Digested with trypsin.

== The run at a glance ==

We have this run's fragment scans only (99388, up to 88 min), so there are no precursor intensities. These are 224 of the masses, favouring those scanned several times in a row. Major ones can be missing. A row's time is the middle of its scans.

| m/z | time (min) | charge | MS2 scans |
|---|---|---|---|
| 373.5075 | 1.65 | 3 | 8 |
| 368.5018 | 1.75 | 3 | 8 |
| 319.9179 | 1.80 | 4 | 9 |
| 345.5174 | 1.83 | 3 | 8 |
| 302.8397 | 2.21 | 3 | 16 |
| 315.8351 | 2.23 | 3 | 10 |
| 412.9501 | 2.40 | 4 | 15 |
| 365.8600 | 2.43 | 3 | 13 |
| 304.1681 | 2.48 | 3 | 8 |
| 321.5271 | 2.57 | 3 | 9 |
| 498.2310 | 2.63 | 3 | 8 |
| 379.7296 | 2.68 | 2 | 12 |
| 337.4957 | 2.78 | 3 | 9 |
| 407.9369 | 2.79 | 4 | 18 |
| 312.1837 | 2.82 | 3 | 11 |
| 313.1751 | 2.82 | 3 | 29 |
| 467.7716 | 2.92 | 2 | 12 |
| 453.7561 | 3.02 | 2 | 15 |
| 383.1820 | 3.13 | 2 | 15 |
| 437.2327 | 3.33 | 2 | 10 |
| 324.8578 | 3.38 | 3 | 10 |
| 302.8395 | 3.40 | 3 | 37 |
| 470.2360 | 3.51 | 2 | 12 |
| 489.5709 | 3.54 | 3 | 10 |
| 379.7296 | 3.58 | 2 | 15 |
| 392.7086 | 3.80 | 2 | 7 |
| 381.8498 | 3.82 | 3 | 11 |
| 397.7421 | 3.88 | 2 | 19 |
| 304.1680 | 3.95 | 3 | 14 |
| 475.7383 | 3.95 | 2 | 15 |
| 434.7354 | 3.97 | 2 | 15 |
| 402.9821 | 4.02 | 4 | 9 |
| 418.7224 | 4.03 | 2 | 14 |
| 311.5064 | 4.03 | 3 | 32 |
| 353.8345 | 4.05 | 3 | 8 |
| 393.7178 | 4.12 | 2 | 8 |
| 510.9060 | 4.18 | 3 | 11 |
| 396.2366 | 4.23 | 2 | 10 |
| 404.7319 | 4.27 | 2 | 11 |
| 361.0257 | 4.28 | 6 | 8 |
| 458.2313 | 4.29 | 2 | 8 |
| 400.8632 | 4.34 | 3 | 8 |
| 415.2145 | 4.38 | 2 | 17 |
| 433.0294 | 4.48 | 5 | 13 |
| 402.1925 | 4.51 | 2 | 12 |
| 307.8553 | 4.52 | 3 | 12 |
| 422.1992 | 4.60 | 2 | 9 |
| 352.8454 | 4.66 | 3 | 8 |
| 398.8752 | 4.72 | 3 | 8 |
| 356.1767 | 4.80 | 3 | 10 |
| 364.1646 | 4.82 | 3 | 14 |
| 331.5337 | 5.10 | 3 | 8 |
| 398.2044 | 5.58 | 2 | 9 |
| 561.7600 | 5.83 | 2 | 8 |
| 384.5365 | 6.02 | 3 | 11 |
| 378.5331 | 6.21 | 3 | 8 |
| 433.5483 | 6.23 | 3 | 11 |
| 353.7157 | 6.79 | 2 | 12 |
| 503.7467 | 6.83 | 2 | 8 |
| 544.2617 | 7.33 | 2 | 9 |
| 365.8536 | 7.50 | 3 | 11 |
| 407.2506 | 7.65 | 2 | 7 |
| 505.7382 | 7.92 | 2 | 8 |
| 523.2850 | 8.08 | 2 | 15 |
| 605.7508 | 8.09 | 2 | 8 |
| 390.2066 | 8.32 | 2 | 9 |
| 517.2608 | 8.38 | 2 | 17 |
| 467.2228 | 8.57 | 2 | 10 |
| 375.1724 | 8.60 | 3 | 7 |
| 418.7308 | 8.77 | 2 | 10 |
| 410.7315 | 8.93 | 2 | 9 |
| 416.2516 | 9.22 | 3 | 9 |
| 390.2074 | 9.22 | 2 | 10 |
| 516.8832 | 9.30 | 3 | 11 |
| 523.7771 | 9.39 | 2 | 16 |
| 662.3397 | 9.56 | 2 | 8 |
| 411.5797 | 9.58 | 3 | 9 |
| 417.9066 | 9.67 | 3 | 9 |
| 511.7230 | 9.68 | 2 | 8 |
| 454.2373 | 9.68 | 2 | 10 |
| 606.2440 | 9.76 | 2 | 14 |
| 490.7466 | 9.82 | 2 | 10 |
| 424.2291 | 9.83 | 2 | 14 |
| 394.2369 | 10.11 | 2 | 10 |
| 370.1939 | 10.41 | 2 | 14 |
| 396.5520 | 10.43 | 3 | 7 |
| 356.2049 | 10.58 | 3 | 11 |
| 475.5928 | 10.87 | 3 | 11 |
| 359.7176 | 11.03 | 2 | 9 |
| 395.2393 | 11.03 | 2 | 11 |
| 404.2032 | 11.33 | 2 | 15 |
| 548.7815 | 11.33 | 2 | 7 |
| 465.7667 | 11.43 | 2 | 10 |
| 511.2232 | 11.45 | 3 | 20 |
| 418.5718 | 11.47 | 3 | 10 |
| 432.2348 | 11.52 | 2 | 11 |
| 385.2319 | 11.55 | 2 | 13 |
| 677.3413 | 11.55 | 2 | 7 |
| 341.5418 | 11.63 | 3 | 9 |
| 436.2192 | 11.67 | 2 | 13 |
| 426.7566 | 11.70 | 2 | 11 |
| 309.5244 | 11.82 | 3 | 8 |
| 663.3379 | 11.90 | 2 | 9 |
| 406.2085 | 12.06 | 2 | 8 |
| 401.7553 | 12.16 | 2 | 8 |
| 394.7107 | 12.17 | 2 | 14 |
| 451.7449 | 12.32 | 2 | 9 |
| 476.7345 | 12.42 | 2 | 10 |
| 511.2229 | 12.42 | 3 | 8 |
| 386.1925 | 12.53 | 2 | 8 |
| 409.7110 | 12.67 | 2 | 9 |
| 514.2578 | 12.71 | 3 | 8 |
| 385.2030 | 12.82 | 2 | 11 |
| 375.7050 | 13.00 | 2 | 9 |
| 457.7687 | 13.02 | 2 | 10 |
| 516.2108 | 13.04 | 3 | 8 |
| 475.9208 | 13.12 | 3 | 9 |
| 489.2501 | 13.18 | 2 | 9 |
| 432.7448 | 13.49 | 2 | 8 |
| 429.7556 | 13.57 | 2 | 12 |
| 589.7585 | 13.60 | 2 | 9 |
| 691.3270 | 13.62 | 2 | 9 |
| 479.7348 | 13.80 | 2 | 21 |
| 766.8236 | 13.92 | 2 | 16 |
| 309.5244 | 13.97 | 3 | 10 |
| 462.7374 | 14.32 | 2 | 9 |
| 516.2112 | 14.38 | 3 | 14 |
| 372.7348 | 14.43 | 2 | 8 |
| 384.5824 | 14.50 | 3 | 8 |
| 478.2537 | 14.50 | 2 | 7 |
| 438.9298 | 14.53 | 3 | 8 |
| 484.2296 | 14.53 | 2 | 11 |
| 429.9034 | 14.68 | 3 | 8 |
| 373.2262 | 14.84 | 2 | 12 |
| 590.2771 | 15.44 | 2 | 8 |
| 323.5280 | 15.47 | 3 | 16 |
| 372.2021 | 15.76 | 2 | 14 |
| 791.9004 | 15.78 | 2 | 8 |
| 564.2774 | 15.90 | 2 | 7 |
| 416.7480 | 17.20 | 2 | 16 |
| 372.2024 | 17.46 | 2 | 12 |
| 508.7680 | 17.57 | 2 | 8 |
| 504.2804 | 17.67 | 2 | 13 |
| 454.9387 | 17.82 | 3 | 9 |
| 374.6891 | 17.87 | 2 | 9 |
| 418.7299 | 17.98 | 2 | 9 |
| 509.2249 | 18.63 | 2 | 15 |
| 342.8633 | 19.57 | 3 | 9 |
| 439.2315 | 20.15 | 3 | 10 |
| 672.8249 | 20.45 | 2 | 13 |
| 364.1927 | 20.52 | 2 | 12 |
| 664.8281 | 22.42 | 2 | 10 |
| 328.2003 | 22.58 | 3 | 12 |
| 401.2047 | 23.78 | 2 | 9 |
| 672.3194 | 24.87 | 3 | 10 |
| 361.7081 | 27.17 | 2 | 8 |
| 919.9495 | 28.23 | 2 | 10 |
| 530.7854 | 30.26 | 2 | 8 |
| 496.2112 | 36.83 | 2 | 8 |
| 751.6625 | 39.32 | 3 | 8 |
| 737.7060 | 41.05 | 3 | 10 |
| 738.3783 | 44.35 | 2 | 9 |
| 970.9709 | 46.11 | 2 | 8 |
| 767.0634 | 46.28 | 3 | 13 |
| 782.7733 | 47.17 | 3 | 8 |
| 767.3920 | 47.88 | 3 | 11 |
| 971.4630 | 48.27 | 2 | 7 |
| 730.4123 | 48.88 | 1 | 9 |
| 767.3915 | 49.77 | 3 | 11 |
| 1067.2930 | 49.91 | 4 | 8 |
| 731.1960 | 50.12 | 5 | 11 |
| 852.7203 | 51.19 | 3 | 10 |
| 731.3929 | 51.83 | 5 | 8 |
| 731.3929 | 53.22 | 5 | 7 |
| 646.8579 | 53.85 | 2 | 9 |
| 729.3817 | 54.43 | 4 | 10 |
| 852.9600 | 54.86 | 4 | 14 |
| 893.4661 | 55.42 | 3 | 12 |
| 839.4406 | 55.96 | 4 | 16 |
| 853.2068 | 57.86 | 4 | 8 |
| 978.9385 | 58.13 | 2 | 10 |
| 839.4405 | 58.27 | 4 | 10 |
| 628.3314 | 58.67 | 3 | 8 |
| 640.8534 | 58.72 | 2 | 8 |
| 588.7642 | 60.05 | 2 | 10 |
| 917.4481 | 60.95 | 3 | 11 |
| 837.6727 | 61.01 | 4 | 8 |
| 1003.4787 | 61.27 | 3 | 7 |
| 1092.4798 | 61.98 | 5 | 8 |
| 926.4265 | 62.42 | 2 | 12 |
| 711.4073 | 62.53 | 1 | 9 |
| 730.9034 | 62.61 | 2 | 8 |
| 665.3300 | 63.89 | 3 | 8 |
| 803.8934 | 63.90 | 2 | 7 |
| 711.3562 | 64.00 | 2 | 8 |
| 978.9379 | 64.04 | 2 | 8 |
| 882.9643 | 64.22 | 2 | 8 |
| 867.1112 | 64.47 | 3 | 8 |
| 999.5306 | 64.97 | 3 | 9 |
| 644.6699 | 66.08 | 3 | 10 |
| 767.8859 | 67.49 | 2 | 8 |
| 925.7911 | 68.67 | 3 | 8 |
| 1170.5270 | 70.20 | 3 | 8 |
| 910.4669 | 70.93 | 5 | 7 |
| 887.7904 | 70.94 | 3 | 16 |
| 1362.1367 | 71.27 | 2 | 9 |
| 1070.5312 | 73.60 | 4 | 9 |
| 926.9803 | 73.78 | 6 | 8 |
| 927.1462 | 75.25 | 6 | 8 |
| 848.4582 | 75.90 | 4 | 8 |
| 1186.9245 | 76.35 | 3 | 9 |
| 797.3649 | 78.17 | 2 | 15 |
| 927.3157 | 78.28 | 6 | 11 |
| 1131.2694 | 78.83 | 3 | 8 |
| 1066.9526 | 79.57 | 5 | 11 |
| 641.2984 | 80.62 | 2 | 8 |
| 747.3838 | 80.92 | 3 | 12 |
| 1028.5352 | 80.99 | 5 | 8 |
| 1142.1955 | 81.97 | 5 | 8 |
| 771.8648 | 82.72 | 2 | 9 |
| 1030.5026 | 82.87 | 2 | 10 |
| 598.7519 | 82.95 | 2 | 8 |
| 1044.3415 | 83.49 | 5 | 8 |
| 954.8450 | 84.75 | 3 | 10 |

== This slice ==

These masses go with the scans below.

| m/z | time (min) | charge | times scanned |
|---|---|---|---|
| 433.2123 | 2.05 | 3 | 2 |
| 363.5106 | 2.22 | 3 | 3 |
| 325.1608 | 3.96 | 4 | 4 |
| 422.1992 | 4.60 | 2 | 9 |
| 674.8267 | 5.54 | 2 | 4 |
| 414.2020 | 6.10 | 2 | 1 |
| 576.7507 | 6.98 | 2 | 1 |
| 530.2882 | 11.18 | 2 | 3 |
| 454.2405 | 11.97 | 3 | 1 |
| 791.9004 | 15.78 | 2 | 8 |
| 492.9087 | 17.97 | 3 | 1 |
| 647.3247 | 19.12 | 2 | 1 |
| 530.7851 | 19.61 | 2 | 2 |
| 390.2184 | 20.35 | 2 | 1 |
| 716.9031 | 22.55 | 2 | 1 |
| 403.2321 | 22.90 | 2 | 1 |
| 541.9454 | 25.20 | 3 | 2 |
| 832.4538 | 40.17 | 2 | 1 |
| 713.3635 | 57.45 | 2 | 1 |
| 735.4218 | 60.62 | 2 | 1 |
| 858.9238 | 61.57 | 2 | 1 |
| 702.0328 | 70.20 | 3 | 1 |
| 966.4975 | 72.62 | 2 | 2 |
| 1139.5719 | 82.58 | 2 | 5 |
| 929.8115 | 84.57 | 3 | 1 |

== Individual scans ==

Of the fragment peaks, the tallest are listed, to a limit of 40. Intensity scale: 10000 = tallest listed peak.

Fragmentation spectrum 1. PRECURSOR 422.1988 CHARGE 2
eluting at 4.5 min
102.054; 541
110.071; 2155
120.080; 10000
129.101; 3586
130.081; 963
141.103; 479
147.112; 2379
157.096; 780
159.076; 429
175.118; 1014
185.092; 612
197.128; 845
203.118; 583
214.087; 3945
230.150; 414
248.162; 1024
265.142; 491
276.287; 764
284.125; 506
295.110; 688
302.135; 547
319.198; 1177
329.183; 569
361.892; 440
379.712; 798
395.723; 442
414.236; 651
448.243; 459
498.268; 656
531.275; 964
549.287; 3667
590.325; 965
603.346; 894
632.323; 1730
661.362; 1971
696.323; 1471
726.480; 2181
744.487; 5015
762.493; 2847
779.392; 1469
Best candidate: FM(+15.99)TEATK
Posterior probability: 0.99
Peak identities:
y_1 147.112
y_2 248.162
y_3 319.198
y_4 448.243
y_5 549.287
y_6 696.323
b_2 295.110
y_1-18 129.101
y_2-18 230.150
y_5-18 531.275
y_6-64 632.323
internal TEA-18 284.125
internal TEA 302.135
Imm-E 102.054
Imm-F 120.080

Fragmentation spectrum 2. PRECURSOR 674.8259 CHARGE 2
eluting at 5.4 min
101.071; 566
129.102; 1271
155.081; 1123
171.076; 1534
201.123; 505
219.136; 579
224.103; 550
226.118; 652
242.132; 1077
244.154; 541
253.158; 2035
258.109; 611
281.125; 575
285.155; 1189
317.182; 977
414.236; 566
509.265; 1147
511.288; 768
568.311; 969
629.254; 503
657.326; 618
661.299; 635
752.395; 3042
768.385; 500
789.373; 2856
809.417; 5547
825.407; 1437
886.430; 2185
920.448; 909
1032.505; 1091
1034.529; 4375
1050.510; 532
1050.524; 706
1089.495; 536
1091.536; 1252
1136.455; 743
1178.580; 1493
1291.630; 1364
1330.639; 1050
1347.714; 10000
Best candidate: GP(+15.99)SGPQGPSGPPGP(+15.99)K
Posterior probability: 0.40
Could also be: GP(+15.99)SGPQGPSGPP(+15.99)GPK (prob. 0.35)
The fragments leave the site open.
Peak identities (top candidate):
y_3 317.182
y_4 414.236
y_5 511.288
y_6 568.311
y_8 752.395
y_9 809.417
y_11 1034.529
y_13 1178.580
y_14 1291.630
b_2 171.076
b_3 258.109
b_13 1089.495
y_1-18 129.102
y_10-17 920.448
internal GP 155.081
internal PQ 226.118
Imm-Q 101.071

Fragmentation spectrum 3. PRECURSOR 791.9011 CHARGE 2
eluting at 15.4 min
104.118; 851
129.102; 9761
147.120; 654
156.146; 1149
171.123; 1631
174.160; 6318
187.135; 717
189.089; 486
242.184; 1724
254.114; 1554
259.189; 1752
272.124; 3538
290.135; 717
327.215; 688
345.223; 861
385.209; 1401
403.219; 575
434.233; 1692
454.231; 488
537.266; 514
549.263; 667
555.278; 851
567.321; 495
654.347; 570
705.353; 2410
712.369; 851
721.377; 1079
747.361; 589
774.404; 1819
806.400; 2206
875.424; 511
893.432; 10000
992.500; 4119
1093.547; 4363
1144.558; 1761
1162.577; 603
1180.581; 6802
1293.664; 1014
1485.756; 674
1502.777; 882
Best candidate: KHHSTIVYHWM(+15.99)K
Posterior probability: 0.40
Peak identities:
y_7 992.500
y_8 1093.547
y_9 1180.581
b_3 403.219
y_1-18 129.102
y_9-18 1162.577
b_3-18 385.209

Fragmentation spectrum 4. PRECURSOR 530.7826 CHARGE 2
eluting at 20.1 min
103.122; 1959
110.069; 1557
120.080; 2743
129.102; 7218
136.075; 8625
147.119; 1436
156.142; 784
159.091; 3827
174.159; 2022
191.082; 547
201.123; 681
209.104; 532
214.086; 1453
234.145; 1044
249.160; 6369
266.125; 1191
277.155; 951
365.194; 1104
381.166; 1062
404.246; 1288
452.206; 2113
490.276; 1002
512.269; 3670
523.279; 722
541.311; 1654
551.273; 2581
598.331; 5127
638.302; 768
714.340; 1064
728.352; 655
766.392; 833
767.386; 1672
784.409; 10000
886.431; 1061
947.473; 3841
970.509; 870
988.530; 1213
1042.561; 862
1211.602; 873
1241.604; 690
Best candidate: LYWGHAVSK
Posterior probability: 0.99
Peak identities:
y_2 234.145
y_4 404.246
y_5 541.311
y_6 598.331
y_7 784.409
y_8 947.473
b_2 277.155
b_6 728.352
y_1-18 129.102
y_7-18 766.392
y_7-17 767.386
a_2 249.160
internal HA 209.104
internal GHA 266.125
internal GHAV 365.194
internal WGH 381.166
internal WGHA 452.206
Imm-H 110.069
Imm-Y 136.075
Imm-W 159.091

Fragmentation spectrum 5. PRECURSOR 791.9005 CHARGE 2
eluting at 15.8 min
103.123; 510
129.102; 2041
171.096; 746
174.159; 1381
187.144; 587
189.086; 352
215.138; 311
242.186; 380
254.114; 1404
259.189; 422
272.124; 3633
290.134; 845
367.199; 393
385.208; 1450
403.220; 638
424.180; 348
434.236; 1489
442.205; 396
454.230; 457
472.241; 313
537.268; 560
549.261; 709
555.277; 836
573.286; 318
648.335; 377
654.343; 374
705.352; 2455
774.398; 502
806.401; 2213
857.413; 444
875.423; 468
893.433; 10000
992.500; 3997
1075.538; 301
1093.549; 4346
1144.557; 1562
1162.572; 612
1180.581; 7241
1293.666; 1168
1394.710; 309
Best candidate: KHHSTIVYHWM(+15.99)K
Posterior probability: 0.40
Peak identities:
y_7 992.500
y_8 1093.549
y_9 1180.581
b_3 403.220
y_1-18 129.102
y_8-18 1075.538
y_9-18 1162.572
b_3-18 385.208
b_4-18 472.241
b_5-18 573.286

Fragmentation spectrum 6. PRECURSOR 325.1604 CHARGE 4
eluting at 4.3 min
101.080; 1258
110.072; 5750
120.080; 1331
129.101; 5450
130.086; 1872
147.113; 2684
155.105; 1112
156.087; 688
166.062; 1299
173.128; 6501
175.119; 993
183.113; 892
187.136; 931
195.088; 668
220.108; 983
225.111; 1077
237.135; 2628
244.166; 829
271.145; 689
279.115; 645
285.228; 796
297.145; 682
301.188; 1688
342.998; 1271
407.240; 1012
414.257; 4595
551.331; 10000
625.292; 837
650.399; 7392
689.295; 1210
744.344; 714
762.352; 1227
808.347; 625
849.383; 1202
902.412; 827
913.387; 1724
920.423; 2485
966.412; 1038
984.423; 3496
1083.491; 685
Best candidate: LTVASHEEM(+15.99)HK
Posterior probability: 0.99
Peak identities:
y_1 147.113
y_5 689.295
y_7 913.387
y_8 984.423
y_9 1083.491
y_1-17 130.086
y_5-64 625.292
y_6-64 762.352
y_6-18 808.347
y_7-64 849.383
y_8-64 920.423
y_8-18 966.412
Imm-H 110.072

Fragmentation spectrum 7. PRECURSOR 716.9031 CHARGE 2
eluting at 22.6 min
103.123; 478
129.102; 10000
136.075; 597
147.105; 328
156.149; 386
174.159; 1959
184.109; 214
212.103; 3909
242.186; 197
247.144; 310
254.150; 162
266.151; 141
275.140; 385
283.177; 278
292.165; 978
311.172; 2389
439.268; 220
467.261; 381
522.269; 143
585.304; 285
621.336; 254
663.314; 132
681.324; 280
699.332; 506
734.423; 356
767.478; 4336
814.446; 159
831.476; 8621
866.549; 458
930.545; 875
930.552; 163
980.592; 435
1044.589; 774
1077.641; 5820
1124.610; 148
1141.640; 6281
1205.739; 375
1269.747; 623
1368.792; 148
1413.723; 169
Best candidate: YKPNVPIVM(+15.99)VTR
Posterior probability: 0.99
Peak identities:
y_4 522.269
y_5 621.336
y_6 734.423
y_7 831.476
y_8 930.545
y_9 1044.589
y_10 1141.640
b_2 292.165
y_7-64 767.478
y_7-17 814.446
y_8-64 866.549
y_9-64 980.592
y_10-64 1077.641
y_10-17 1124.610
y_11-64 1205.739
b_2-17 275.140
b_5-17 585.304
internal PNV 311.172
internal KPNV 439.268
Imm-Y 136.075

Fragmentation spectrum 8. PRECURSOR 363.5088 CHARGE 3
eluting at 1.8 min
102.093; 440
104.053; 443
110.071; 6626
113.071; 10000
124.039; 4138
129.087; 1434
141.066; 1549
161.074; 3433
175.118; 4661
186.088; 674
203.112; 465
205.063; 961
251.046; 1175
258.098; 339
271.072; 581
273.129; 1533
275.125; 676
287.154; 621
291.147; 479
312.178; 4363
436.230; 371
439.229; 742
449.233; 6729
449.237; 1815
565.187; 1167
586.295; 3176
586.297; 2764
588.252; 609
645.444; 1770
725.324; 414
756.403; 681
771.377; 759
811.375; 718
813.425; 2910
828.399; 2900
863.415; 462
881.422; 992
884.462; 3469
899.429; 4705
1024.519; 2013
Best candidate: GM(+15.99)AGGLHHHR
Posterior probability: 0.99
Peak identities:
y_1 175.118
y_2 312.178
y_3 449.237
y_4 586.295
y_6 756.403
y_7 813.425
y_8 884.462
b_2 205.063
b_2-64 141.066
b_6-64 439.229
internal AGG 186.088
Imm-M 104.053
Imm-H 110.071

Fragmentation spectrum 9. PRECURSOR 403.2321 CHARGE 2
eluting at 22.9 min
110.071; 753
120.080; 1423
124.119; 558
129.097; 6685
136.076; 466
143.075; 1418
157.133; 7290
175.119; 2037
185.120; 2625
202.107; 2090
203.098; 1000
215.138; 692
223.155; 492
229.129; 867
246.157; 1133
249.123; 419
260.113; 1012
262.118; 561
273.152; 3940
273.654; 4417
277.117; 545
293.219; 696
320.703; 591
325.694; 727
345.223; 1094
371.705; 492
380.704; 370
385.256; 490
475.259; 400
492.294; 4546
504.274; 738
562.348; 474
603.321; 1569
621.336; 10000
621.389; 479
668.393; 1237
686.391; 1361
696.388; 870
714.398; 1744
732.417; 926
Best candidate: ALEFVAR
Posterior probability: 0.90
Peak identities:
y_1 175.119
y_2 246.157
y_3 345.223
y_4 492.294
y_5 621.336
y_2-17 229.129
y_5-18 603.321
a_2 157.133
internal EF-28 249.123
internal EF 277.117
Imm-F 120.080

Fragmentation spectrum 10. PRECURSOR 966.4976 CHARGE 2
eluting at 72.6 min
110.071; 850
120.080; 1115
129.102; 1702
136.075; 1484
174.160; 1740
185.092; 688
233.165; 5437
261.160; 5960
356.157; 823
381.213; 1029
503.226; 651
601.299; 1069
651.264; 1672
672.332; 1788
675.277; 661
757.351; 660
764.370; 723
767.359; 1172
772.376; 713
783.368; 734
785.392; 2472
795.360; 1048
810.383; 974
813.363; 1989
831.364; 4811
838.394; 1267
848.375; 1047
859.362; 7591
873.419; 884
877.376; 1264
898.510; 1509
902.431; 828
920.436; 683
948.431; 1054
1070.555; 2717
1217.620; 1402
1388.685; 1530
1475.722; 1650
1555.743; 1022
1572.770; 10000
Best candidate: FIVPSGNFGDILAGYYAK
Posterior probability: 0.99
Peak identities:
y_3 381.213
y_5 601.299
y_6 672.332
y_8 898.510
y_10 1070.555
y_11 1217.620
y_13 1388.685
y_14 1475.722
y_15 1572.770
b_2 261.160
y_1-18 129.102
y_15-17 1555.743
a_2 233.165
internal PS 185.092
internal PSGN 356.157
internal PSGNF 503.226
Imm-F 120.080
Imm-Y 136.075

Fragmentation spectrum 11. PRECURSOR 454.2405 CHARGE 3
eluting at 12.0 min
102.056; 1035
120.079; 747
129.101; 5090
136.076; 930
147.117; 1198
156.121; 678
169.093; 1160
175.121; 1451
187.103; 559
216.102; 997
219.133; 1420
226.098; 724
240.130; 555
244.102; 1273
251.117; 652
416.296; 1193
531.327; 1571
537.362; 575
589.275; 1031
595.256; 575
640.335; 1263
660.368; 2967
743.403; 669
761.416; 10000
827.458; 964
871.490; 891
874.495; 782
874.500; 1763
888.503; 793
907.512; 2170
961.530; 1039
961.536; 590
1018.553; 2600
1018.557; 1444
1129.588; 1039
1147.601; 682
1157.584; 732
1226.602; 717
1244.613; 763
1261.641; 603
Best candidate: VNEGSITEDLKR
Posterior probability: 0.99
Peak identities:
y_1 175.121
y_3 416.296
y_4 531.327
y_5 660.368
y_6 761.416
y_7 874.500
y_8 961.530
y_9 1018.553
y_10 1147.601
y_11 1261.641
y_6-18 743.403
y_10-18 1129.588
y_11-17 1244.613
Imm-E 102.056

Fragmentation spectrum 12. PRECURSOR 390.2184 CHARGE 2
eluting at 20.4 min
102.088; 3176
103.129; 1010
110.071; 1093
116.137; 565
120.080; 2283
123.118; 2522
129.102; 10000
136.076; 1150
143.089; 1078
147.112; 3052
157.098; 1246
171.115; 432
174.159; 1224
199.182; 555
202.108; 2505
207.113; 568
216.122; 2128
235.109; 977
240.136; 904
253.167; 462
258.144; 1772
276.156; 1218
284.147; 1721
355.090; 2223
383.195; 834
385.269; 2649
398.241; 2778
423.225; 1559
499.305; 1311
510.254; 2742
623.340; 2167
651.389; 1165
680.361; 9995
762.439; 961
Best candidate: VGLSFEK
Posterior probability: 0.99
Peak identities:
y_1 147.112
y_2 276.156
y_3 423.225
y_4 510.254
y_5 623.340
y_6 680.361
b_2 157.098
y_2-18 258.144
a_2 129.102
internal GL 171.115
internal SF-28 207.113
internal SF 235.109
Imm-F 120.080

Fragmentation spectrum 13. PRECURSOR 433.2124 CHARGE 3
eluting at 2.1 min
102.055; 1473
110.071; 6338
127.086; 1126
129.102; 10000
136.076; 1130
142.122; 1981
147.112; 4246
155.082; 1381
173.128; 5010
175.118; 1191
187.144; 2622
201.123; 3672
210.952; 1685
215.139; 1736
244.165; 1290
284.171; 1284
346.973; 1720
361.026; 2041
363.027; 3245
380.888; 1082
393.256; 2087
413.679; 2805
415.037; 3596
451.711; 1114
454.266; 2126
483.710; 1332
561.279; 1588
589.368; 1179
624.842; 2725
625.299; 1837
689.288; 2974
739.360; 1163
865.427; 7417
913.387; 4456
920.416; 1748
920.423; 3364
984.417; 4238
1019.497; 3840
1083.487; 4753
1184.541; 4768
The same neutral mass as scan 6, in a different charge state, but 2 min earlier. The peaks in common include that scan's y_1, y_5, y_7, y_8 and y_9.
Best candidate: LTVASHEEM(+15.99)HK
Posterior probability: 0.99
Peak identities:
y_1 147.112
y_2 284.171
y_5 689.288
y_6^2 413.679
y_7 913.387
y_8 984.417
y_9 1083.487
y_10 1184.541
b_2 215.139
y_1-18 129.102
y_8-64 920.423
y_8-18^2 483.710
b_5-18 454.266
a_2 187.144
Imm-E 102.055
Imm-H 110.071

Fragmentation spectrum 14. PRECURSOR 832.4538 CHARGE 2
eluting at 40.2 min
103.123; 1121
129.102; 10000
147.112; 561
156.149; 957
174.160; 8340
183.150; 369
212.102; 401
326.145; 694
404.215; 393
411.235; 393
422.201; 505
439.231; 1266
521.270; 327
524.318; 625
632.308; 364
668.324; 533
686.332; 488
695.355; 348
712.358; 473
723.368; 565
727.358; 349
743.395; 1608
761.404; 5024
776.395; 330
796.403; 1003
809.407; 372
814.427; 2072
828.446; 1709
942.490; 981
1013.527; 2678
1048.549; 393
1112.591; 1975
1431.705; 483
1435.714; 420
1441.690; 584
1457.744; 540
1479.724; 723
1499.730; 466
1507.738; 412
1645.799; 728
Best candidate: LPNNLVANPDIVDAAK
Posterior probability: 0.99
Peak identities:
y_1 147.112
y_4 404.215
y_8 828.446
y_9 942.490
y_10 1013.527
y_11 1112.591
b_4 439.231
b_10 1048.549
y_1-18 129.102
b_4-17 422.201
a_2 183.150
a_4 411.235
internal PNN 326.145

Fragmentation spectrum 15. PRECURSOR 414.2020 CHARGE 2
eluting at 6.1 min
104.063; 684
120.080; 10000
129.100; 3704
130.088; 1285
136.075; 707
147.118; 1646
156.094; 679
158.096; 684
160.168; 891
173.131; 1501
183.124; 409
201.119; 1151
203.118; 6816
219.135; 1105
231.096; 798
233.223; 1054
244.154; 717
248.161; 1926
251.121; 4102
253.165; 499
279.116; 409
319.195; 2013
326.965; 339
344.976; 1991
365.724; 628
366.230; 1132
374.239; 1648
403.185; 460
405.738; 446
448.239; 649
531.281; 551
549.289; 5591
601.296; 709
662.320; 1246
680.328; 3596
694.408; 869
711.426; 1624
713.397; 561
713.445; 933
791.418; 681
Compared with scan 1, this peptide measures about 15.99 Da lighter. Recurring here: that scan's y_2, y_3, y_4 and y_5. Moved by the same mass: scan 1's b_2 to 279.116, y_6 to 680.328.
Best candidate: FMTEATK
Posterior probability: 0.98
Peak identities:
y_2 248.161
y_3 319.195
y_4 448.239
y_5 549.289
y_6 680.328
b_2 279.116
y_1-17 130.088
y_5-18 531.281
y_6-18 662.320
a_2 251.121
internal TE 231.096
internal TEAT 403.185
Imm-F 120.080

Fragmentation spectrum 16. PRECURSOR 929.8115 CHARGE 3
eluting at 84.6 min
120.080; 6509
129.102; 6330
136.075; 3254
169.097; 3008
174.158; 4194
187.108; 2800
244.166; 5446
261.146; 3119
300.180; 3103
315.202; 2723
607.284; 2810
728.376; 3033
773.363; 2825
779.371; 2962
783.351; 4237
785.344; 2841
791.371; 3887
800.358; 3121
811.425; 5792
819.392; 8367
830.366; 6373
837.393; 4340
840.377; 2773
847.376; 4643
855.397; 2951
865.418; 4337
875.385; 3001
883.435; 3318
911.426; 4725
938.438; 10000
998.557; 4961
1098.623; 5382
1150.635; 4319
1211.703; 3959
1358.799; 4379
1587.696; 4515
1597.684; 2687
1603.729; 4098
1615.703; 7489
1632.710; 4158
Best candidate: LSEEAPALFQFDISSGNLQFYLAPK selected as M+2
Posterior probability: 0.60
Peak identities:
y_2 244.166
y_3 315.202
y_10 1150.635
b_8 811.425
y_1-18 129.102
Imm-F 120.080
Imm-Y 136.075

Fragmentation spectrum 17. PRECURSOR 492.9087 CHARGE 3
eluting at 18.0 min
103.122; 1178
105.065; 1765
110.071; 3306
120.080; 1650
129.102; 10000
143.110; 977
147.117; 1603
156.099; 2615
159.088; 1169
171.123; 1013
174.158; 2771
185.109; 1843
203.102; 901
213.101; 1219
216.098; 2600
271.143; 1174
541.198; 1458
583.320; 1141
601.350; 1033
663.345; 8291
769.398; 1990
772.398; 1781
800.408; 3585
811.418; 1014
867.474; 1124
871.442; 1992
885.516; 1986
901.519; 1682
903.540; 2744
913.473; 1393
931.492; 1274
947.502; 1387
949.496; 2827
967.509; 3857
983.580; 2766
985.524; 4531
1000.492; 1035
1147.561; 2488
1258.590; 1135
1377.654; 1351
Best candidate: VTEFEAHPDYIR
Posterior probability: 0.99
Peak identities:
y_5 663.345
y_6 800.408
y_7 871.442
y_8 1000.492
y_9 1147.561
y_11 1377.654
y_10-18 1258.590
Imm-H 110.071
Imm-F 120.080

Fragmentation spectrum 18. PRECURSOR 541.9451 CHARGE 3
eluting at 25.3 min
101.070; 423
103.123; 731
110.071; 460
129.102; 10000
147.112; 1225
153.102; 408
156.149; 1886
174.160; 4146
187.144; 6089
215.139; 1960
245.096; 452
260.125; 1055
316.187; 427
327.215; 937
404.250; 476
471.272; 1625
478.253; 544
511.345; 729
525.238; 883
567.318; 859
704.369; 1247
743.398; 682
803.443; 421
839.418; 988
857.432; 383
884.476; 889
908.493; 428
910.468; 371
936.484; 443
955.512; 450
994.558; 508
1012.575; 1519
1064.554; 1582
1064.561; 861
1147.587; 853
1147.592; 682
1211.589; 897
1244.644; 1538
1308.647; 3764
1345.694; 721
Best candidate: TITPM(+15.99)GGFVHYGSIK
Posterior probability: 0.99
Peak identities:
y_1 147.112
y_4 404.250
y_5 567.318
y_6 704.369
y_7 803.443
y_10 1064.554
y_11 1211.589
y_12 1308.647
b_2 215.139
b_3 316.187
y_1-18 129.102
y_11-64 1147.592
y_12-64 1244.644
y_13-64 1345.694
a_2 187.144
Imm-H 110.071

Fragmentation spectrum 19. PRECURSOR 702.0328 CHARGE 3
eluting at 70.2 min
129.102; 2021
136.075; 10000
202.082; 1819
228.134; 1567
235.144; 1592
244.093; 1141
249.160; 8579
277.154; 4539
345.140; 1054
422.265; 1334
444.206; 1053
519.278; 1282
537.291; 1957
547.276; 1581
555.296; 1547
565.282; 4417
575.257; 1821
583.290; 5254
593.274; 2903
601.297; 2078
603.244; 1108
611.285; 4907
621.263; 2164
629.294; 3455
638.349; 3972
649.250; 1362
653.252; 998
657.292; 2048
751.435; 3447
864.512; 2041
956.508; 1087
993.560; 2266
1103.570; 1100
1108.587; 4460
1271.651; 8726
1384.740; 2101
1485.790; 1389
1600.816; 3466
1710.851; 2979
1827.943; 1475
Best candidate: IYVQDTIYDELLSEFKK
Posterior probability: 0.99
Peak identities:
y_5 638.349
y_6 751.435
y_7 864.512
y_8 993.560
y_9 1108.587
y_10 1271.651
y_11 1384.740
y_12 1485.790
y_13 1600.816
y_15 1827.943
b_2 277.154
y_1-18 129.102
y_14-18 1710.851
b_5-18 601.297
a_2 249.160
internal VQ 228.134
internal QD 244.093
internal QDT 345.140
internal VQDT 444.206
Imm-Y 136.075

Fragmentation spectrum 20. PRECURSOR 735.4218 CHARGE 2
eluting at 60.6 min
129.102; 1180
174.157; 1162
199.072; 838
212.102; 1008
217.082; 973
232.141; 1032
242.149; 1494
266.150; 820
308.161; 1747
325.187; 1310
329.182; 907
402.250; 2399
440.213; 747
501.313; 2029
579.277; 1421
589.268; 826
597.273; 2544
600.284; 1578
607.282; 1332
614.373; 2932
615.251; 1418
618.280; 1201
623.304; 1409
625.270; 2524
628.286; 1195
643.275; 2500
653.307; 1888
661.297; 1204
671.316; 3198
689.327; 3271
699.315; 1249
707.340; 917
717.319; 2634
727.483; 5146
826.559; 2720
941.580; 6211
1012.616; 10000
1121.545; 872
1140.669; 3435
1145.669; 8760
Best candidate: ESLQADVLLVAVGR
Posterior probability: 0.99
Peak identities:
y_2 232.141
y_4 402.250
y_5 501.313
y_7 727.483
y_8 826.559
y_9 941.580
y_10 1012.616
y_11 1140.669
b_2 217.082
b_2-18 199.072
b_4-18 440.213
internal SLQ 329.182

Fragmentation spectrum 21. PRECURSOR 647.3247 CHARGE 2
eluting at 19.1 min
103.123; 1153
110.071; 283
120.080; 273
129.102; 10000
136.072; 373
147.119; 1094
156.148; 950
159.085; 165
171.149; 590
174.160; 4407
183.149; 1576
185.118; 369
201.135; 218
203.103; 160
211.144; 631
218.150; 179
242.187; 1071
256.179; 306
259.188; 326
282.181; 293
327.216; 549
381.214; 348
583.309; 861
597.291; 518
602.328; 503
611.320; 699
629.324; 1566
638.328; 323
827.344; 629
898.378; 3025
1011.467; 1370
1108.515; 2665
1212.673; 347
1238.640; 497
Best candidate: LAPLADDSEYAK selected as M+1
Posterior probability: 0.99
Peak identities:
y_2 218.150
y_3 381.214
y_5 597.291
y_7 827.344
y_8 898.378
y_9 1011.467
y_10 1108.515
b_3 282.181
y_1-18 129.102

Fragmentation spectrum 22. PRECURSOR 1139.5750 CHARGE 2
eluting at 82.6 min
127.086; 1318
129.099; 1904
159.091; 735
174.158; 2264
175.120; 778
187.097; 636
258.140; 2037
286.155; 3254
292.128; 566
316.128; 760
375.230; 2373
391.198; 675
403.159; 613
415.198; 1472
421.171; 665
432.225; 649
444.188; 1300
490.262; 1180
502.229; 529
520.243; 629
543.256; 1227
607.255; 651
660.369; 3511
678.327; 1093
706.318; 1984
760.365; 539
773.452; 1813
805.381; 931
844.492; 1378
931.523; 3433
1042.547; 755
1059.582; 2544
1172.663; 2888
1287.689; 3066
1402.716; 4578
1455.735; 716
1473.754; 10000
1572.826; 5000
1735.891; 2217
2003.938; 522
Best candidate: VWEQYVADDLQSALGLDSLR
Posterior probability: 0.99
Peak identities:
y_1 175.120
y_4 490.262
y_6 660.369
y_7 773.452
y_8 844.492
y_9 931.523
y_10 1059.582
y_11 1172.663
y_12 1287.689
y_13 1402.716
y_14 1473.754
y_15 1572.826
y_16 1735.891
b_2 286.155
b_3 415.198
b_4 543.256
b_5 706.318
b_6 805.381
y_10-17 1042.547
y_14-18 1455.735
a_5 678.327
internal QY 292.128
internal WE 316.128
internal QYV 391.198
internal EQY-18 403.159
internal EQY 421.171
internal WEQ 444.188
internal EQYV 520.243
internal WEQY 607.255
Imm-W 159.091

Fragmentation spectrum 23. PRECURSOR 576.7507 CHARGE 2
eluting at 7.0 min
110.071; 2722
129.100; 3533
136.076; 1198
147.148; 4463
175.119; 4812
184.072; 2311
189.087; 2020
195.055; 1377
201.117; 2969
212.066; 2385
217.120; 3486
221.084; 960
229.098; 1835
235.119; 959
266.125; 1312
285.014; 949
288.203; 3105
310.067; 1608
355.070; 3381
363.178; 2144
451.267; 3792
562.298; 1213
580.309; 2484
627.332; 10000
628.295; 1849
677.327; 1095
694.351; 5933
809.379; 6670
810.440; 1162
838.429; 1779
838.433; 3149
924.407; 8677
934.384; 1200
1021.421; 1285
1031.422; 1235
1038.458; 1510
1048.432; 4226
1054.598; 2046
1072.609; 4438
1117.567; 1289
Best candidate: NNDDNEYLR
Posterior probability: 0.99
Peak identities:
y_1 175.119
y_2 288.203
y_3 451.267
y_4 580.309
y_5 694.351
y_6 809.379
y_7 924.407
y_8 1038.458
y_4-18 562.298
y_5-17 677.327
y_8-17 1021.421
b_2-17 212.066
Imm-Y 136.076

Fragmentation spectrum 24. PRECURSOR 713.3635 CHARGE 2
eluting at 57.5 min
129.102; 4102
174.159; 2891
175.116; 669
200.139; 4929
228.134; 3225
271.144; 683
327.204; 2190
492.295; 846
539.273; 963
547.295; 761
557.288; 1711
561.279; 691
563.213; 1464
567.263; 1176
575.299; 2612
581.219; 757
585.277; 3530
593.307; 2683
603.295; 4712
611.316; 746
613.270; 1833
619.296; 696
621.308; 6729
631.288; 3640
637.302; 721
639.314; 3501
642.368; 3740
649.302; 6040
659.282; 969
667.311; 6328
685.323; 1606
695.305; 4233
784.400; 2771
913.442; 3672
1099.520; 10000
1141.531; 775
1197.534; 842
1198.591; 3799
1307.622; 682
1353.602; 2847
Best candidate: NLVWEYEAFVR
Posterior probability: 0.99
Peak identities:
y_4 492.295
y_6 784.400
y_7 913.442
y_8 1099.520
y_9 1198.591
b_2 228.134
b_3 327.204
a_2 200.139

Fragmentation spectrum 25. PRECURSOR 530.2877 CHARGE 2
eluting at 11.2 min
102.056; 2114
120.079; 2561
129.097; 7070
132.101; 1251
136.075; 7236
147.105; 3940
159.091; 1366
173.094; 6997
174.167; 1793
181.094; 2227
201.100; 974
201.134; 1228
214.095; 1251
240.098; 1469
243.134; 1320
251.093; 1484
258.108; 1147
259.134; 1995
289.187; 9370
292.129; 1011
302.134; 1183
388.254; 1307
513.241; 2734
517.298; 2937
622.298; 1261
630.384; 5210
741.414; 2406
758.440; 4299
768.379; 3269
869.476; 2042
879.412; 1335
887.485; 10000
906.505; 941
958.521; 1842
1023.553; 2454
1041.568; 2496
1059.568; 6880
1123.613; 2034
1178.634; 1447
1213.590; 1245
Best candidate: TAEQLEQLK
Posterior probability: 0.99
Peak identities:
y_3 388.254
y_4 517.298
y_5 630.384
y_6 758.440
y_7 887.485
y_8 958.521
b_2 173.094
b_3 302.134
y_6-17 741.414
y_7-18 869.476
precursor 1059.568
Imm-E 102.056

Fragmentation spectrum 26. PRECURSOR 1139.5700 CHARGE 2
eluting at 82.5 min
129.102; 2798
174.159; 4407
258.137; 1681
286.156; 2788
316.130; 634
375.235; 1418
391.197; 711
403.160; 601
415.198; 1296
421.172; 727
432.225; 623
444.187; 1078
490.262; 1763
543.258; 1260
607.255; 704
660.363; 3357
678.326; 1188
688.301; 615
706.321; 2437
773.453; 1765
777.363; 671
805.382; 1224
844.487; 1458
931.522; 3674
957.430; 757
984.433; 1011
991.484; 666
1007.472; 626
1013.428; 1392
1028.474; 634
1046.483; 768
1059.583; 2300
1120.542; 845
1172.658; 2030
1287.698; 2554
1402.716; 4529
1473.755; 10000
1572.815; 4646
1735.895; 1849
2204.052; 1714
Same precursor as scan 22 and at about the same time. Recurring here: scan 22's y_9, y_10, y_11, y_12, y_13, y_14, y_15 and y_16.
Best candidate: VWEQYVADDLQSALGLDSLR
Posterior probability: 0.99
Peak identities:
y_3 375.235
y_4 490.262
y_6 660.363
y_7 773.453
y_8 844.487
y_9 931.522
y_10 1059.583
y_11 1172.658
y_12 1287.698
y_13 1402.716
y_14 1473.755
y_15 1572.815
y_16 1735.895
b_2 286.156
b_3 415.198
b_4 543.258
b_5 706.321
b_6 805.382
b_5-18 688.301
a_5 678.326
internal WE 316.130
internal QYV 391.197
internal EQY-18 403.160
internal EQY 421.172
internal WEQ 444.187
internal WEQY 607.255

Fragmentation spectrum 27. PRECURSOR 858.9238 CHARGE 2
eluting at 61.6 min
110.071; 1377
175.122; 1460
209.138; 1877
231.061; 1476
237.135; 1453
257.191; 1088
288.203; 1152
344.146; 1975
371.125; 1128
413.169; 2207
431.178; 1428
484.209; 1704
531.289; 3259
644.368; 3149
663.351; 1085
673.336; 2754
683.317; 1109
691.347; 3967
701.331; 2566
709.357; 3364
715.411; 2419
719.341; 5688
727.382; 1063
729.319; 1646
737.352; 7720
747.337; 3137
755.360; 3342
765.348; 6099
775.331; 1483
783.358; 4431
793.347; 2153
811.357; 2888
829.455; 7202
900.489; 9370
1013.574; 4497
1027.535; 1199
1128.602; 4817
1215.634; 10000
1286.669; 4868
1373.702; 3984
Best candidate: DDLSASDLANAINEIR
Posterior probability: 0.99
Peak identities:
y_1 175.122
y_2 288.203
y_4 531.289
y_5 644.368
y_6 715.411
y_7 829.455
y_8 900.489
y_9 1013.574
y_10 1128.602
y_11 1215.634
y_12 1286.669
y_13 1373.702
b_2 231.061
b_3 344.146
b_4 431.178
b_4-18 413.169
b_5-18 484.209

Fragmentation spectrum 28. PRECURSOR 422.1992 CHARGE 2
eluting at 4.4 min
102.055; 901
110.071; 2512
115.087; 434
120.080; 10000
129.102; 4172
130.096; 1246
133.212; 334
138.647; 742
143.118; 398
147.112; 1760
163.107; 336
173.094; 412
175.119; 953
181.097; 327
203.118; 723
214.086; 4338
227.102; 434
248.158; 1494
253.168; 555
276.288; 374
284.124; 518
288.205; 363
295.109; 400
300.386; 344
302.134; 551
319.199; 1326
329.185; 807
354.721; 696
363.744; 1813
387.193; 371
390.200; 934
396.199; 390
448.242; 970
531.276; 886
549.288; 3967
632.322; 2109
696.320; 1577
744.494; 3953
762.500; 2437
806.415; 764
The same precursor as scan 1 and at about the same time. The peaks in common include scan 1's b_2, y_1, y_2, y_3, y_4, y_5 and y_6.
Best candidate: FM(+15.99)TEATK
Posterior probability: 0.99
Peak identities:
y_1 147.112
y_2 248.158
y_3 319.199
y_4 448.242
y_5 549.288
y_6 696.320
b_2 295.109
y_1-18 129.102
y_5-18 531.276
y_6-64 632.322
precursor-64^2 390.200
internal TEA-18 284.124
internal TEA 302.134
Imm-E 102.055
Imm-F 120.080

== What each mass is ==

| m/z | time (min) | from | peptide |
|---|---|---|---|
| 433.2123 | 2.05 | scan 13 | LTVASHEEM(+15.99)HK |
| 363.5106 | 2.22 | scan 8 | GM(+15.99)AGGLHHHR |
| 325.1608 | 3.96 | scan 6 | LTVASHEEM(+15.99)HK |
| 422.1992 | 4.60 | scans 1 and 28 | FM(+15.99)TEATK |
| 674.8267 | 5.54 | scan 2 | GP(+15.99)SGPQGPSGPPGP(+15.99)K (only a guess) |
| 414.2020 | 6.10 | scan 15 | FMTEATK |
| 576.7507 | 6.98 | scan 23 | NNDDNEYLR |
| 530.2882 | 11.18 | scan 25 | TAEQLEQLK |
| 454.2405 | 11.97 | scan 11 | VNEGSITEDLKR |
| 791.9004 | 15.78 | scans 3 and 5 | KHHSTIVYHWM(+15.99)K (only a guess) |
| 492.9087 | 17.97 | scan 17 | VTEFEAHPDYIR |
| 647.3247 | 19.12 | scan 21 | LAPLADDSEYAK selected as M+1 |
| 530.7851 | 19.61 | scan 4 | LYWGHAVSK |
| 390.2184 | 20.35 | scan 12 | VGLSFEK |
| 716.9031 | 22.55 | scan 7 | YKPNVPIVM(+15.99)VTR |
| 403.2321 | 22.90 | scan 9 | ALEFVAR |
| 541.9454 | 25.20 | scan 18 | TITPM(+15.99)GGFVHYGSIK |
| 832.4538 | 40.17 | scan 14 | LPNNLVANPDIVDAAK |
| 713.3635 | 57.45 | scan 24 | NLVWEYEAFVR |
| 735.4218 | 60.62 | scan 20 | ESLQADVLLVAVGR |
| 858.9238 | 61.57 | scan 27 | DDLSASDLANAINEIR |
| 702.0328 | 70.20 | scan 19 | IYVQDTIYDELLSEFKK |
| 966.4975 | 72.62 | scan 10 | FIVPSGNFGDILAGYYAK |
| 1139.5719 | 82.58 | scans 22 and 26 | VWEQYVADDLQSALGLDSLR |
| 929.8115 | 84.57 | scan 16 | LSEEAPALFQFDISSGNLQFYLAPK selected as M+2 (uncertain) |